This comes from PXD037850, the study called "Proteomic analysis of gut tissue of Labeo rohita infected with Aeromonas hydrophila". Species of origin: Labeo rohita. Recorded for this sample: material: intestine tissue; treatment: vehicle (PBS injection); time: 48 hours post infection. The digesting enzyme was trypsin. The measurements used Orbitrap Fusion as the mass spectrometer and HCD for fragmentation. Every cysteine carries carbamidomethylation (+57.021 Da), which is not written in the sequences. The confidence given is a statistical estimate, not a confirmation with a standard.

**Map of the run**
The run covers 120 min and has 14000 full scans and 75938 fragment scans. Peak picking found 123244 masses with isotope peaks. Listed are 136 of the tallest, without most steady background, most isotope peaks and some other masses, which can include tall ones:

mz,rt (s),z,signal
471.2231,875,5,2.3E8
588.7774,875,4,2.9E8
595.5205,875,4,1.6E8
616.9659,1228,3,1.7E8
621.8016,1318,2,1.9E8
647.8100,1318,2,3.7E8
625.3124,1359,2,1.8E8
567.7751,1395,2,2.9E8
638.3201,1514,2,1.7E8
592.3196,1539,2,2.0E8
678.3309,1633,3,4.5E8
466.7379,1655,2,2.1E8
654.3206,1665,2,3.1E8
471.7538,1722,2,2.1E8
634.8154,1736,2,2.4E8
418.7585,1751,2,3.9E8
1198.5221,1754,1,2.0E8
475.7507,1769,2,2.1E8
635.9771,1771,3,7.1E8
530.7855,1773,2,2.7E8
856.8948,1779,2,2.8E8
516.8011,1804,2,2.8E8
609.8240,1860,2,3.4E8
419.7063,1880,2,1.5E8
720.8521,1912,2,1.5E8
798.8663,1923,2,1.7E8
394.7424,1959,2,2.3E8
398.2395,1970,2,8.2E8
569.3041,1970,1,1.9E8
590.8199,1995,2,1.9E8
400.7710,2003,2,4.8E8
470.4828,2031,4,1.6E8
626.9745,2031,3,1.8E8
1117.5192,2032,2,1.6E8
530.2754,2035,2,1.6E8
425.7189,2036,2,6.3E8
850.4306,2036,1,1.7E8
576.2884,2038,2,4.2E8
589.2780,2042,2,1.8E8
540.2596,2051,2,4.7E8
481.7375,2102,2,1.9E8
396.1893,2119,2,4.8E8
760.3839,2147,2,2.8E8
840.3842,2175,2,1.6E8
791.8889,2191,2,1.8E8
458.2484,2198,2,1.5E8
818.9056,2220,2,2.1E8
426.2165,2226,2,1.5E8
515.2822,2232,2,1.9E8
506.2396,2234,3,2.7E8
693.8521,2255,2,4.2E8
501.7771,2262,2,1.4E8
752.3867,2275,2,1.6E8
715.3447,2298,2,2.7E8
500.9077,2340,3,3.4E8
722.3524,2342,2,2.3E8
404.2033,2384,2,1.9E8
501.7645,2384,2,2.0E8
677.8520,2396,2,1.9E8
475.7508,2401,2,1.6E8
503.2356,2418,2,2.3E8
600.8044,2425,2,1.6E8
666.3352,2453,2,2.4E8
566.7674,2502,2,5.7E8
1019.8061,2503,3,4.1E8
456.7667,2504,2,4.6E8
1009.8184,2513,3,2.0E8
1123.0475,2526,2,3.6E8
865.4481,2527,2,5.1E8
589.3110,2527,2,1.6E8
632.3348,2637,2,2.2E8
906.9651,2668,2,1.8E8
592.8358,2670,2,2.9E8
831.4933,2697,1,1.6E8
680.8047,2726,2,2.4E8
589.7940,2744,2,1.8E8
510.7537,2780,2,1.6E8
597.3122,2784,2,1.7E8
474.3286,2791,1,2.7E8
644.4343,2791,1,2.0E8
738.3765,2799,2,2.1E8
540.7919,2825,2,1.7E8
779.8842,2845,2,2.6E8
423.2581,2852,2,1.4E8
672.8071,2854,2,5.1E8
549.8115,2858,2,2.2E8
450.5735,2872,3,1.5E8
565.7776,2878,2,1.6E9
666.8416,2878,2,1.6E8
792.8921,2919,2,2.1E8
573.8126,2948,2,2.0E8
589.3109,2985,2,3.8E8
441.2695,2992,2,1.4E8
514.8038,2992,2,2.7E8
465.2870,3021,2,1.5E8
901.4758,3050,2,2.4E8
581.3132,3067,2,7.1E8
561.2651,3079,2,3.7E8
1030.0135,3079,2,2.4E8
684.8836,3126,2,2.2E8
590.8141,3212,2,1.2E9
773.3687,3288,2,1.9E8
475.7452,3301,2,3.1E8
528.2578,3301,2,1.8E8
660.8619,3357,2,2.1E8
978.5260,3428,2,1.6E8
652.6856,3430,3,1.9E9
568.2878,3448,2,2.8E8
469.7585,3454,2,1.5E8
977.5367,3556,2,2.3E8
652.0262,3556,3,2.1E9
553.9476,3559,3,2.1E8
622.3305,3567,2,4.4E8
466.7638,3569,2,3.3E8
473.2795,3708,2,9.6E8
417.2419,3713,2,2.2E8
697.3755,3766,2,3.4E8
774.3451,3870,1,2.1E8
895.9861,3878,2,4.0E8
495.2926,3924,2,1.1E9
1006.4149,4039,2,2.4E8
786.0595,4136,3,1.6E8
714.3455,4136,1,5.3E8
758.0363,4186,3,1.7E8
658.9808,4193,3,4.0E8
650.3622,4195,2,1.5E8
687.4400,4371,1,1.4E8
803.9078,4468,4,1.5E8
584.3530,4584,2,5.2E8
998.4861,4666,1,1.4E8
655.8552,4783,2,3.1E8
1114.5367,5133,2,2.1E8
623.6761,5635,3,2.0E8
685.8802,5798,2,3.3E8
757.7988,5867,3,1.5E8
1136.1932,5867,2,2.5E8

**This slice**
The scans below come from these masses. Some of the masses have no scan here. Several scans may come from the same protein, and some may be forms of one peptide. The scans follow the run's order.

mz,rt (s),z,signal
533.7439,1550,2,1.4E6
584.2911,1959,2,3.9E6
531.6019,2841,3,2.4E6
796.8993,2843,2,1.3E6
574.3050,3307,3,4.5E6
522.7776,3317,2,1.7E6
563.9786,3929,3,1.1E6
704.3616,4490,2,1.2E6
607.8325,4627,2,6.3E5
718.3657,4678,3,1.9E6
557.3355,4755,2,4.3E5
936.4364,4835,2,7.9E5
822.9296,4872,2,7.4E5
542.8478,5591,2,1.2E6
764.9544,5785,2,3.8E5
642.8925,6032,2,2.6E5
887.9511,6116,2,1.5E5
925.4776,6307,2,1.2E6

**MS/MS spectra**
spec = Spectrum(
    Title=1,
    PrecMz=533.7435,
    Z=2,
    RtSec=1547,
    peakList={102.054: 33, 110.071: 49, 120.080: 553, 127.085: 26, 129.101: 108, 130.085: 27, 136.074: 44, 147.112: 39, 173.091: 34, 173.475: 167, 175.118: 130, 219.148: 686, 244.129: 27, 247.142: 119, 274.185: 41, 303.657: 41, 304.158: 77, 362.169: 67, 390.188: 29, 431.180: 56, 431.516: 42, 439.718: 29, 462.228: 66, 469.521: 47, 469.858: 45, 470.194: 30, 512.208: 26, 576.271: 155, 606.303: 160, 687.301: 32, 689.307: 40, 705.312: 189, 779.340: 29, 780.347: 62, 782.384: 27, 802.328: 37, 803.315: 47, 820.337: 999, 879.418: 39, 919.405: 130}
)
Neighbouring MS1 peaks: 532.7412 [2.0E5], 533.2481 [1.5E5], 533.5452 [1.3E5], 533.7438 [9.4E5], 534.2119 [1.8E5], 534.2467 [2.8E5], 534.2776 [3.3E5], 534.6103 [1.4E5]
Proposed peptides:
1. FVDENGTER [0.99]
Protein: 3-ketoacyl-peroxisomal (ROHU_028456, A0A498LP08)
Peak labels:
- 102.054: Imm-E
- 120.080: Imm-F
- 175.118: y1
- 219.148: a2
- 247.142: b2
- 304.158: y2
- 362.169: b3
- 462.228: y4
- 576.271: y5
- 687.301: y6-H2O
- 705.312: y6
- 802.328: y7-H2O
- 803.315: y7-NH3
- 820.337: y7
- 919.405: y8

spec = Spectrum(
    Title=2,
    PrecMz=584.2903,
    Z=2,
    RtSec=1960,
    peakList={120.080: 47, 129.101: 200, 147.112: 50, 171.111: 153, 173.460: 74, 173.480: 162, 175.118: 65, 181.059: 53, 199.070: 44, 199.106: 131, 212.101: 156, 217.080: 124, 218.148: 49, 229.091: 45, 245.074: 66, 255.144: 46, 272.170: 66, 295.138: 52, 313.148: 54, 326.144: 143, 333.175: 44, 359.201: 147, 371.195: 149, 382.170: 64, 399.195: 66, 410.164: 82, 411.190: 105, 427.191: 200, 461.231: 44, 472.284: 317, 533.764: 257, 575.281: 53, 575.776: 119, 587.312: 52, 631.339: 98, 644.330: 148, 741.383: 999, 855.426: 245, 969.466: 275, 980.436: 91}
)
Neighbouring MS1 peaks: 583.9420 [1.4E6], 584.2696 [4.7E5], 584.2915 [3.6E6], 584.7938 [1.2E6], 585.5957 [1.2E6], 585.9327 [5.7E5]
Proposed peptides:
1. TPNNPGDISPR [0.99]
Protein: 3-ketoacyl-peroxisomal (ROHU_028456, A0A498LP08)
Peak labels:
- 171.111: a2
- 175.118: y1
- 199.106: b2
- 212.101: internal PN
- 229.091: internal NN
- 255.144: y2-NH3
- 272.170: y2
- 295.138: b3-H2O
- 313.148: b3
- 326.144: internal PNN
- 359.201: y3
- 371.195: y7^2+
- 399.195: a4
- 410.164: b4-NH3
- 427.191: b4
- 472.284: y4
- 533.764: y10^2+
- 575.281: parent-H2O^2+
- 575.776: parent-NH3^2+
- 587.312: y5
- 644.330: y6
- 741.383: y7
- 855.426: y8
- 969.466: y9

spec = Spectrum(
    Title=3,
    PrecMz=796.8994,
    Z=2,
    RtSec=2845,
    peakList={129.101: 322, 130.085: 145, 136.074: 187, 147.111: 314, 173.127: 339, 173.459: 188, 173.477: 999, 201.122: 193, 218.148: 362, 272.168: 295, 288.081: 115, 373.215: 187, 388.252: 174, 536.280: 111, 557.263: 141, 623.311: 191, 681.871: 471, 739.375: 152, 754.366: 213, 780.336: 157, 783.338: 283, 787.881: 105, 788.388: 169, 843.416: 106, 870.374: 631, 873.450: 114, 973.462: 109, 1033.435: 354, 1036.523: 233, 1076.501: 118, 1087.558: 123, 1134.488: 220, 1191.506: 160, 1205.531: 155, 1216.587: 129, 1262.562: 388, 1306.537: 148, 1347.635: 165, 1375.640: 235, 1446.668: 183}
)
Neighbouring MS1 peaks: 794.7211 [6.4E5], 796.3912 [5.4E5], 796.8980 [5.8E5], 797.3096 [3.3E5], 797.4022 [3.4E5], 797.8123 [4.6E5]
Proposed peptides:
1. DDGIRPGTTYEGLAK [0.99]
Protein: 3-ketoacyl-peroxisomal (ROHU_028456, A0A498LP08)
Peak labels:
- 129.101: y1-H2O
- 130.085: y1-NH3
- 136.074: Imm-Y
- 147.111: y1
- 201.122: y2-NH3
- 218.148: y2
- 288.081: b3
- 388.252: y4
- 557.263: b5
- 681.871: y13^2+
- 739.375: y14^2+
- 787.881: parent-H2O^2+
- 788.388: parent-NH3^2+
- 1036.523: y10
- 1076.501: b10
- 1205.531: b11
- 1262.562: b12
- 1347.635: a13
- 1375.640: b13
- 1446.668: b14

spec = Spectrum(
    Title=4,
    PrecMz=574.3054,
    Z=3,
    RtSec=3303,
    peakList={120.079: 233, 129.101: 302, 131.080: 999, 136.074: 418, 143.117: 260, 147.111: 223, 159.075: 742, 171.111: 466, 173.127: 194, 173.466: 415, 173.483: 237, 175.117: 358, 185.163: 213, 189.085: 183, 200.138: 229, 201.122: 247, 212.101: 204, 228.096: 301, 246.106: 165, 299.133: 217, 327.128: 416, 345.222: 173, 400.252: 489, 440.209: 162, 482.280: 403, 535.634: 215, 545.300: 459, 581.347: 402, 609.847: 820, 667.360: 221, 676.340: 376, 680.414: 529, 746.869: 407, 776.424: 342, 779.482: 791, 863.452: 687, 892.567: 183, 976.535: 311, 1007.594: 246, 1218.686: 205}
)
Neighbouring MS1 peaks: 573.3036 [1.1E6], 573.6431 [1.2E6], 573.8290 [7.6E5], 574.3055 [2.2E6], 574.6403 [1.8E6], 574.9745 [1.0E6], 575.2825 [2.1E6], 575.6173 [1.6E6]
Proposed peptides:
1. SASAADPNDIVVVHGLR [0.99]
Protein: 3-ketoacyl-peroxisomal (ROHU_028456, A0A498LP08)
Peak labels:
- 131.080: a2
- 143.117: internal GL-CO
- 159.075: b2
- 171.111: internal GL
- 175.117: y1
- 212.101: internal PN
- 228.096: b3-H2O
- 246.106: b3
- 299.133: b4-H2O
- 327.128: internal DPN
- 345.222: y3
- 440.209: internal PNDI
- 482.280: y4
- 581.347: y5
- 609.847: y11^2+
- 667.360: y12^2+
- 680.414: y6
- 779.482: y7
- 892.567: y8
- 1007.594: y9
- 1218.686: y11

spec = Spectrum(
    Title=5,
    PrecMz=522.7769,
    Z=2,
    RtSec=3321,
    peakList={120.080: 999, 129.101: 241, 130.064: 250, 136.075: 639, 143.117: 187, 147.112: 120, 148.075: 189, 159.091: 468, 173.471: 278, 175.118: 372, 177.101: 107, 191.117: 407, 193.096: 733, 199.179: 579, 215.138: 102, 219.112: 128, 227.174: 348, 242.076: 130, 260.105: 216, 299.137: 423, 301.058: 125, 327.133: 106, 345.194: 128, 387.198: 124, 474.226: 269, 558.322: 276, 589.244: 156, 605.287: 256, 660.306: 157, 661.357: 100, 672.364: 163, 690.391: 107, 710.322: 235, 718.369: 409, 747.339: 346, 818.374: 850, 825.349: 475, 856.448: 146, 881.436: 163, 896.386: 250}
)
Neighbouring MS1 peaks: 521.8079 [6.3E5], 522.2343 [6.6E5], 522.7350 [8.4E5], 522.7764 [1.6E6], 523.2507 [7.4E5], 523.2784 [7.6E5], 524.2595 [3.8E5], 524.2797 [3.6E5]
Proposed peptides:
1. LLASWSPDR [0.99]
Protein: Latexin-like isoform X2 (ROHU_028675, A0A498M4K7)
Peak labels:
- 159.091: Imm-W
- 175.118: y1
- 199.179: a2
- 227.174: b2
- 387.198: y3
- 474.226: y4
- 660.306: y5
- 747.339: y6
- 818.374: y7

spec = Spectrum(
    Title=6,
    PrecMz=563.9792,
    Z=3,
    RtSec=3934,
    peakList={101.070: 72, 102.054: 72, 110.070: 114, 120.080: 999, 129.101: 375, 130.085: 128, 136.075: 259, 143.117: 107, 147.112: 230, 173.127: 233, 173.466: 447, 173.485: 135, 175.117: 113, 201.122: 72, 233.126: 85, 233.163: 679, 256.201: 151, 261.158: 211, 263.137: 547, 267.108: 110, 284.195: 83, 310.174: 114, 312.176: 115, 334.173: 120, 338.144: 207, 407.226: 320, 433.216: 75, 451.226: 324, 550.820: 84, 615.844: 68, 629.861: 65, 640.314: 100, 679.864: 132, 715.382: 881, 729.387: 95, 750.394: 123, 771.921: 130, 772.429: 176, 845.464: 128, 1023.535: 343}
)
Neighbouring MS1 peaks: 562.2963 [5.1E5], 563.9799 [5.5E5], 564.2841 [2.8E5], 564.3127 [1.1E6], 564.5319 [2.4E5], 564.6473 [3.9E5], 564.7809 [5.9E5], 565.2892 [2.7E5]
Proposed peptides:
1. FLAEEVRPVLEPYK [0.99]
Protein: Adenylosuccinate lyase (ROHU_005927, A0A498N0W0)
Peak labels:
- 102.054: Imm-E
- 120.080: Imm-F
- 129.101: y1-H2O
- 130.085: y1-NH3
- 136.075: Imm-Y
- 147.112: y1
- 233.163: a2
- 261.158: b2
- 310.174: y2
- 407.226: y3
- 550.820: y9^2+
- 679.864: y11^2+
- 715.382: y12^2+
- 771.921: y13^2+
- 772.429: y13^2+ iso1
- 845.464: y7

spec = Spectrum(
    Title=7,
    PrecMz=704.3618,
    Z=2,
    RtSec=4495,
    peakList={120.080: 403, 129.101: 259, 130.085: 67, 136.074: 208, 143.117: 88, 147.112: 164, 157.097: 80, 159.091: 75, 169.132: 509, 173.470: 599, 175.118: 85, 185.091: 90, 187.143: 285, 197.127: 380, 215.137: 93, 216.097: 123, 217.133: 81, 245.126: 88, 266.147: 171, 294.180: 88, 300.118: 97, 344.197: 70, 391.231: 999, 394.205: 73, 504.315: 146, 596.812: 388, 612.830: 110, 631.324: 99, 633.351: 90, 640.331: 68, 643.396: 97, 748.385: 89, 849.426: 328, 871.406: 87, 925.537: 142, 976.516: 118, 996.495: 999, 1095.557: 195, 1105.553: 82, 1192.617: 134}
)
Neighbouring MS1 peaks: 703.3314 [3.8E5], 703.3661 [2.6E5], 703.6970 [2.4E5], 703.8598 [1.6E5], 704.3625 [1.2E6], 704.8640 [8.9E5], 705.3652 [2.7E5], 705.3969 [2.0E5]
Proposed peptides:
1. AGSPVFTDEIPFK [0.99]
Protein: Endoplasmic reticulum lectin (ROHU_033609, A0A498LDI5)
Peak labels:
- 120.080: Imm-F
- 129.101: y1-H2O
- 130.085: y1-NH3
- 147.112: y1
- 157.097: internal SP-CO
- 169.132: internal PV-CO
- 185.091: internal SP
- 197.127: internal PV
- 216.097: b3
- 217.133: internal PF-CO
- 245.126: internal PF
- 294.180: y2
- 344.197: internal PVF
- 391.231: y3
- 394.205: b5-H2O
- 504.315: y4
- 596.812: y10^2+
- 631.324: y11-H2O^2+
- 633.351: y5
- 640.331: y11^2+
- 748.385: y6
- 849.426: y7
- 996.495: y8
- 1095.557: y9
- 1192.617: y10

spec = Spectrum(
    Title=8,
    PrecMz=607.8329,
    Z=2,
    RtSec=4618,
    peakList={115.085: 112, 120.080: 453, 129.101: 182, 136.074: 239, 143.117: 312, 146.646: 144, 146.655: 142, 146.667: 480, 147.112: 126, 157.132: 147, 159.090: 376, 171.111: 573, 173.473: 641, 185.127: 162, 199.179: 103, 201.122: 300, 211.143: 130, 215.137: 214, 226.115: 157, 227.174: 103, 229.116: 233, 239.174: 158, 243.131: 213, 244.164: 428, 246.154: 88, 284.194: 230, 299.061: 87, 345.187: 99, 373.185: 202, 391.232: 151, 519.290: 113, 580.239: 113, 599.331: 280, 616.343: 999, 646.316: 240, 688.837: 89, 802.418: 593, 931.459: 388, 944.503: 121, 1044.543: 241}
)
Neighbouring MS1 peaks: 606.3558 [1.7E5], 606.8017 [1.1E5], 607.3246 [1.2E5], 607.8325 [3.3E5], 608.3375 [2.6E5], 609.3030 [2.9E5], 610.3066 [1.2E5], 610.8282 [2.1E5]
Proposed peptides:
1. VAIEWPGAFPK [0.99]
Protein: Engulfment and cell motility 1 isoform X2 (ROHU_021038, A0A498N309)
Peak labels:
- 120.080: Imm-F
- 129.101: y1-H2O
- 143.117: a2
- 147.112: y1
- 157.132: internal AI-CO
- 159.090: Imm-W
- 171.111: b2
- 185.127: internal AI
- 215.137: internal IE-CO
- 226.115: internal PGA
- 243.131: internal IE
- 244.164: y2
- 284.194: b3
- 373.185: internal PGAF
- 391.232: y3
- 519.290: y5
- 616.343: y6
- 802.418: y7
- 931.459: y8
- 1044.543: y9

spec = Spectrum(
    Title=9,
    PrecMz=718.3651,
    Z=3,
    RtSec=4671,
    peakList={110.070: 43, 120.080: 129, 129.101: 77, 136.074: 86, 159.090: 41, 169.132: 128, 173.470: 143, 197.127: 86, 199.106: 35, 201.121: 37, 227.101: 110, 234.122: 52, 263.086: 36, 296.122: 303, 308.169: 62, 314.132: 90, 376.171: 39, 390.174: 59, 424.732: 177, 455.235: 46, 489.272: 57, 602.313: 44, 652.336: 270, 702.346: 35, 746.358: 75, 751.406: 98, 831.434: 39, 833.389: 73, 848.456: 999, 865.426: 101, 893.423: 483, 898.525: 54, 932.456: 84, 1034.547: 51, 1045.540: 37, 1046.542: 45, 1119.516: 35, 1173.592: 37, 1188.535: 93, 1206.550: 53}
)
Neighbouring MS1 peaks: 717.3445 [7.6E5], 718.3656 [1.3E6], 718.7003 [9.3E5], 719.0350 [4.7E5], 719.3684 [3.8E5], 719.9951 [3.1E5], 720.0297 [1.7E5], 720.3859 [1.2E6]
Proposed peptides:
1. VAHFFSGFPESVPVYTVNR [0.99]
Protein: 3-ketoacyl-peroxisomal (ROHU_028456, A0A498LP08)
Peak labels:
- 110.070: Imm-H
- 120.080: Imm-F
- 136.074: Imm-Y
- 169.132: internal VP-CO
- 197.127: internal VP
- 199.106: internal PE-CO
- 201.121: internal TV
- 227.101: internal PE
- 296.122: internal PES-H2O
- 308.169: b3
- 314.132: internal PES
- 424.732: y7^2+
- 455.235: b4
- 489.272: y4
- 652.336: y5
- 746.358: b7
- 751.406: y6
- 831.434: y7-NH3
- 848.456: y7
- 865.426: a8
- 893.423: b8
- 1034.547: y9
- 1119.516: b10
- 1188.535: b11-H2O
- 1206.550: b11

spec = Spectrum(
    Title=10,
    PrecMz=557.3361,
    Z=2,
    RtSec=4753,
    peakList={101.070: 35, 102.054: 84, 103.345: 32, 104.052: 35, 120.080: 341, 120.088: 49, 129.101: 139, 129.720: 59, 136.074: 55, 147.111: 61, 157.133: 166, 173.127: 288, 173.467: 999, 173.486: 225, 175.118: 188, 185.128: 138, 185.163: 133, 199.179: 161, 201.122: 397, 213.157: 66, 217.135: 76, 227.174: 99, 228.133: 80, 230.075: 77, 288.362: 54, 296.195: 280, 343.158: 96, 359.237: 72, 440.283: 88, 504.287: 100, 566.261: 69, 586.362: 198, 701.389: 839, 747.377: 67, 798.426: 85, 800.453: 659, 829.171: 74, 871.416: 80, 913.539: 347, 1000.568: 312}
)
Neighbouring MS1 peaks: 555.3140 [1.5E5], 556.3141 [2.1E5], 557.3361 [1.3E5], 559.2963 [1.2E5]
Proposed peptides:
1. LSLVDNLLAR [0.99]
Protein: Proteasome-associated ECM29-like protein (ROHU_021440, A0A498N963)
Peak labels:
- 157.133: internal LA-CO
- 173.127: a2
- 175.118: y1
- 185.128: internal LA
- 185.163: internal LV-CO
- 199.179: internal LL-CO
- 201.122: b2
- 213.157: internal LV
- 227.174: internal LL
- 228.133: internal NL
- 230.075: internal DN
- 296.195: b3-H2O
- 343.158: internal DNL
- 359.237: y3
- 586.362: y5
- 701.389: y6
- 800.453: y7
- 913.539: y8
- 1000.568: y9

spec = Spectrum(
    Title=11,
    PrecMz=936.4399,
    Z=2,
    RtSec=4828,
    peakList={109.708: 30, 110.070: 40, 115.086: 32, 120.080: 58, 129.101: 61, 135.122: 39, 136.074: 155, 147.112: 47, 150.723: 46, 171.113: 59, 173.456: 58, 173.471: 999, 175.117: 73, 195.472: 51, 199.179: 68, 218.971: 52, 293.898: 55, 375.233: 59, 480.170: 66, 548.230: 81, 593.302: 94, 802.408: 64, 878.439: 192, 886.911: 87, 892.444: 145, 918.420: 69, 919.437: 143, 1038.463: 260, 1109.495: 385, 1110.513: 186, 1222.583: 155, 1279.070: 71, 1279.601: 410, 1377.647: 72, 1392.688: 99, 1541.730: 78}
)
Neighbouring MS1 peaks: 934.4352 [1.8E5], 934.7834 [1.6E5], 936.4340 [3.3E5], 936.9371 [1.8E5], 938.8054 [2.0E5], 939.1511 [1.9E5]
Proposed peptides:
1. GGSYDLGLACGVESMSLR [0.99]
Protein: 3-ketoacyl-peroxisomal (ROHU_028456, A0A498LP08)
Peak labels:
- 136.074: Imm-Y
- 171.113: internal LG
- 175.117: y1
- 375.233: y3
- 480.170: b5
- 593.302: y5
- 878.439: y8
- 1038.463: y9
- 1109.495: y10
- 1222.583: y11
- 1279.601: y12
- 1392.688: y13

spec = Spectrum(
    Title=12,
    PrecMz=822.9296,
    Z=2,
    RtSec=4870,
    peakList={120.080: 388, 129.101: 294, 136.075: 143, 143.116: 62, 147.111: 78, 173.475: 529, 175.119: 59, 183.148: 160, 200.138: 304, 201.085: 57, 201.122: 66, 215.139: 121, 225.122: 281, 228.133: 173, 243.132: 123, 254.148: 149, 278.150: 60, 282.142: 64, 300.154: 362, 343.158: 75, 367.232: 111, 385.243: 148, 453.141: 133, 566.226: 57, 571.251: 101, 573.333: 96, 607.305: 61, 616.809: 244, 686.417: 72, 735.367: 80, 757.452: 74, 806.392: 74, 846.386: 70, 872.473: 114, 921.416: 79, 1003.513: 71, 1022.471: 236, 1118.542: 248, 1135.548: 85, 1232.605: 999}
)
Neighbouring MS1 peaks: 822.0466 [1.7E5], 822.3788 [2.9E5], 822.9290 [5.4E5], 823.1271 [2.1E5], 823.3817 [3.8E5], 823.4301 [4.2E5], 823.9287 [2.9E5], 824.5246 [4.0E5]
Proposed peptides:
1. ELGLPITDAQLSEMK [0.99]
Protein: Adenylosuccinate lyase (ROHU_005927, A0A498N0W0)
Peak labels:
- 129.101: y1-H2O
- 147.111: y1
- 201.122: internal LS
- 215.139: a2
- 225.122: b2-H2O
- 243.132: b2
- 278.150: y2
- 282.142: b3-H2O
- 300.154: b3
- 607.305: y5
- 616.809: y11^2+
- 735.367: y6
- 806.392: y7
- 921.416: y8
- 1022.471: y9
- 1135.548: y10
- 1232.605: y11

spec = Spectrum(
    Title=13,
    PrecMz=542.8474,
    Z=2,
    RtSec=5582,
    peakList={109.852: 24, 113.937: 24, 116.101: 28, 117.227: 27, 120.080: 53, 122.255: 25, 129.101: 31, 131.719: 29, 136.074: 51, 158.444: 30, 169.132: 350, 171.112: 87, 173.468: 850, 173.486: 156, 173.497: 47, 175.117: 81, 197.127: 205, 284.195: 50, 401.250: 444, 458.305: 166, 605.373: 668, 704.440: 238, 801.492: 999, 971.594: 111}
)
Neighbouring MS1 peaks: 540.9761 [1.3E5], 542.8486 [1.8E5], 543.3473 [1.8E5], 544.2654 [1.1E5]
Proposed peptides:
1. LGLPVFGILR [0.99]
Protein: 3-ketoacyl-peroxisomal (ROHU_028456, A0A498LP08)
Peak labels:
- 120.080: Imm-F
- 169.132: internal PV-CO
- 171.112: b2
- 175.117: y1
- 197.127: internal PV
- 284.195: b3
- 401.250: y7^2+
- 458.305: y4
- 605.373: y5
- 704.440: y6
- 801.492: y7
- 971.594: y9

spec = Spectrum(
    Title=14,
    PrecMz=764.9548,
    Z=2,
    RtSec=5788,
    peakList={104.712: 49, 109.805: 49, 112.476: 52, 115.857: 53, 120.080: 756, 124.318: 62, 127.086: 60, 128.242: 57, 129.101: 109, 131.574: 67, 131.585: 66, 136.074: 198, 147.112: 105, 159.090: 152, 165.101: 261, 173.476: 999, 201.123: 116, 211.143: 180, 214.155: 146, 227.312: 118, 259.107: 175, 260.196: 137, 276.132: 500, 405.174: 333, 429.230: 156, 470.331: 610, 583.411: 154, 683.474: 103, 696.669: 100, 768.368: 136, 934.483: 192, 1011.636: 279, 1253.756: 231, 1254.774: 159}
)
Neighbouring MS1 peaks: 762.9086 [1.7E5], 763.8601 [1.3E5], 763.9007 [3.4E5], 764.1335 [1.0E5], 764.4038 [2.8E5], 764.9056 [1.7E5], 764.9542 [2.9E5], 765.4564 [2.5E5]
Proposed peptides:
1. FQEITDIVLPLIK [0.99]
Protein: Proteasome-associated ECM29-like protein (ROHU_021440, A0A498N963)
Peak labels:
- 120.080: Imm-F
- 129.101: y1-H2O
- 147.112: y1
- 211.143: internal LP
- 259.107: b2-NH3
- 260.196: y2
- 276.132: b2
- 405.174: b3
- 429.230: internal TDIV
- 470.331: y4
- 583.411: y5
- 1011.636: y9
- 1253.756: y11

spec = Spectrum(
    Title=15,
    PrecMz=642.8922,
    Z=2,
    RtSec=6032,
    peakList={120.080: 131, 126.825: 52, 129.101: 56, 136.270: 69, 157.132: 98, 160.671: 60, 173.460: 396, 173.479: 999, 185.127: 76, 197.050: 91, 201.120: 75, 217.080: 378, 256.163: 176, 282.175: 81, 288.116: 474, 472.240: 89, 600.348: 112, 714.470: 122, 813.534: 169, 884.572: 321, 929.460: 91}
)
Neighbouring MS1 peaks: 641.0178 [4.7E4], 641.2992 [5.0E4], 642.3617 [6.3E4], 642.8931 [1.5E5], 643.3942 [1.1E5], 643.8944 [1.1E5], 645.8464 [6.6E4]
Proposed peptides:
1. TDALAVVELLLK [0.90]
Protein: Proteasome-associated ECM29-like protein (ROHU_021440, A0A498N963)
Peak labels:
- 129.101: y1-H2O
- 217.080: b2
- 256.163: internal ALA
- 288.116: b3
- 472.240: b5
- 714.470: y6
- 813.534: y7
- 884.572: y8

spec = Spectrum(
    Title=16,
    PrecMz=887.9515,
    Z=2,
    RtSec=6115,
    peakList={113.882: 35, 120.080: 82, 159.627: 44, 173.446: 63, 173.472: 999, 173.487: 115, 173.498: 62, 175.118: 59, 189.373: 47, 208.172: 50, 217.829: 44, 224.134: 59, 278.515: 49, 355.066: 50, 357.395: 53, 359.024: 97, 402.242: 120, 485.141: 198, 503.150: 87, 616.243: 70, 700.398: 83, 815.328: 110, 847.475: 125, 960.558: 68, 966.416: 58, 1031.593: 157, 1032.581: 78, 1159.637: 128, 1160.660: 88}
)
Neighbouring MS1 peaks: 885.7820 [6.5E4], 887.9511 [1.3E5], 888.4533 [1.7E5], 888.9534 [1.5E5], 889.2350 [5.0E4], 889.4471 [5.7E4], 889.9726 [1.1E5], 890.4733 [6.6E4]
Proposed peptides:
1. [-17.0265]-QCSSGLQALFNIAGGIR [0.99]
Protein: 3-ketoacyl-peroxisomal (ROHU_028456, A0A498LP08)
Peak labels:
- 120.080: Imm-F
- 175.118: y1
- 402.242: y4
- 485.141: b5-H2O
- 503.150: b5
- 616.243: b6
- 700.398: y7
- 815.328: b8
- 847.475: y8
- 960.558: y9
- 1031.593: y10
- 1159.637: y11

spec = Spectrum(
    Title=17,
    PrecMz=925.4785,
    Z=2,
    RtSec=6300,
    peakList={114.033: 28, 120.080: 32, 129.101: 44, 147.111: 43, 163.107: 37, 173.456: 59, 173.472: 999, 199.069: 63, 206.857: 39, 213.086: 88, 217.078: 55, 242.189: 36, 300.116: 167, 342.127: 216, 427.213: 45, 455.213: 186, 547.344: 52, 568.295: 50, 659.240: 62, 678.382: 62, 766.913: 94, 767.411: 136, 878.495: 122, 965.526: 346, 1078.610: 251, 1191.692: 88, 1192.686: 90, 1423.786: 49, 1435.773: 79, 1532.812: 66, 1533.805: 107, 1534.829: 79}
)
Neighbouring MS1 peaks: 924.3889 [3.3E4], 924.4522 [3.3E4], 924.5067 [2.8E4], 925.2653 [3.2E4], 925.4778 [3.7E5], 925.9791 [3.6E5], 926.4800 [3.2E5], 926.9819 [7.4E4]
Proposed peptides:
1. DTTPDELLSTVMSTVLK [0.99]
Protein: 3-ketoacyl-peroxisomal (ROHU_028456, A0A498LP08)
Peak labels:
- 129.101: y1-H2O
- 147.111: y1
- 199.069: b2-H2O
- 213.086: internal PD
- 217.078: b2
- 300.116: b3-H2O
- 342.127: internal PDE
- 455.213: internal PDEL
- 547.344: y5
- 568.295: internal PDELL
- 659.240: b6
- 678.382: y6
- 766.913: y14^2+
- 767.411: y14^2+ iso1
- 878.495: y8
- 965.526: y9
- 1078.610: y10
- 1191.692: y11
- 1192.686: y11 iso1
- 1435.773: y13
- 1532.812: y14
- 1533.805: y14 iso1

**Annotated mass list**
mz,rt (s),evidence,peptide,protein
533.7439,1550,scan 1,FVDENGTER,3-ketoacyl-peroxisomal (A0A498LP08)
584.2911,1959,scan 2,TPNNPGDISPR,3-ketoacyl-peroxisomal (A0A498LP08)
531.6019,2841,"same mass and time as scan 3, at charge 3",DDGIRPGTTYEGLAK,3-ketoacyl-peroxisomal (A0A498LP08)
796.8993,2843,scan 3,DDGIRPGTTYEGLAK,3-ketoacyl-peroxisomal (A0A498LP08)
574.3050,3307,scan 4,SASAADPNDIVVVHGLR,3-ketoacyl-peroxisomal (A0A498LP08)
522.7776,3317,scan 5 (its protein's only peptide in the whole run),LLASWSPDR,Latexin-like isoform X2 (A0A498M4K7) (rests on one peptide)
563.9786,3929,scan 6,FLAEEVRPVLEPYK,Adenylosuccinate lyase (A0A498N0W0)
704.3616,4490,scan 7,AGSPVFTDEIPFK,Endoplasmic reticulum lectin (A0A498LDI5)
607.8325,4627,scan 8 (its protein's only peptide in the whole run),VAIEWPGAFPK,Engulfment and cell motility 1 isoform X2 (A0A498N309) (rests on one peptide)
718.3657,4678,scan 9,VAHFFSGFPESVPVYTVNR,3-ketoacyl-peroxisomal (A0A498LP08)
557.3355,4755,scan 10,LSLVDNLLAR,Proteasome-associated ECM29-like protein (A0A498N963)
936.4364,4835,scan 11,GGSYDLGLACGVESMSLR,3-ketoacyl-peroxisomal (A0A498LP08)
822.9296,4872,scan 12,ELGLPITDAQLSEMK,Adenylosuccinate lyase (A0A498N0W0)
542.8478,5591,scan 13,LGLPVFGILR,3-ketoacyl-peroxisomal (A0A498LP08)
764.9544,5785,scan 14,FQEITDIVLPLIK,Proteasome-associated ECM29-like protein (A0A498N963)
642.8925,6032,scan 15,TDALAVVELLLK,Proteasome-associated ECM29-like protein (A0A498N963)
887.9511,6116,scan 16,[-17.0265]-QCSSGLQALFNIAGGIR,3-ketoacyl-peroxisomal (A0A498LP08)
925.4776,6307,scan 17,DTTPDELLSTVMSTVLK,3-ketoacyl-peroxisomal (A0A498LP08)

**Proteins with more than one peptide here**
- Scans 1, 2, 3, 4, 9, 11, 13, 16 and 17: 9 peptides of 3-ketoacyl-peroxisomal (ROHU_028456, A0A498LP08). These scans cover residues 5-21, 34-50, 79-143, 206-214, 221-235 and 272-281 of its 400 residues.
- Scans 6 and 12: 2 peptides of Adenylosuccinate lyase (ROHU_005927, A0A498N0W0). These scans cover residues 64-78 and 468-481 of its 492 residues.
- Scans 10, 14 and 15: 3 peptides of Proteasome-associated ECM29-like protein (ROHU_021440, A0A498N963). These scans cover residues 820-829, 1633-1645 and 1703-1714 of its 1763 residues.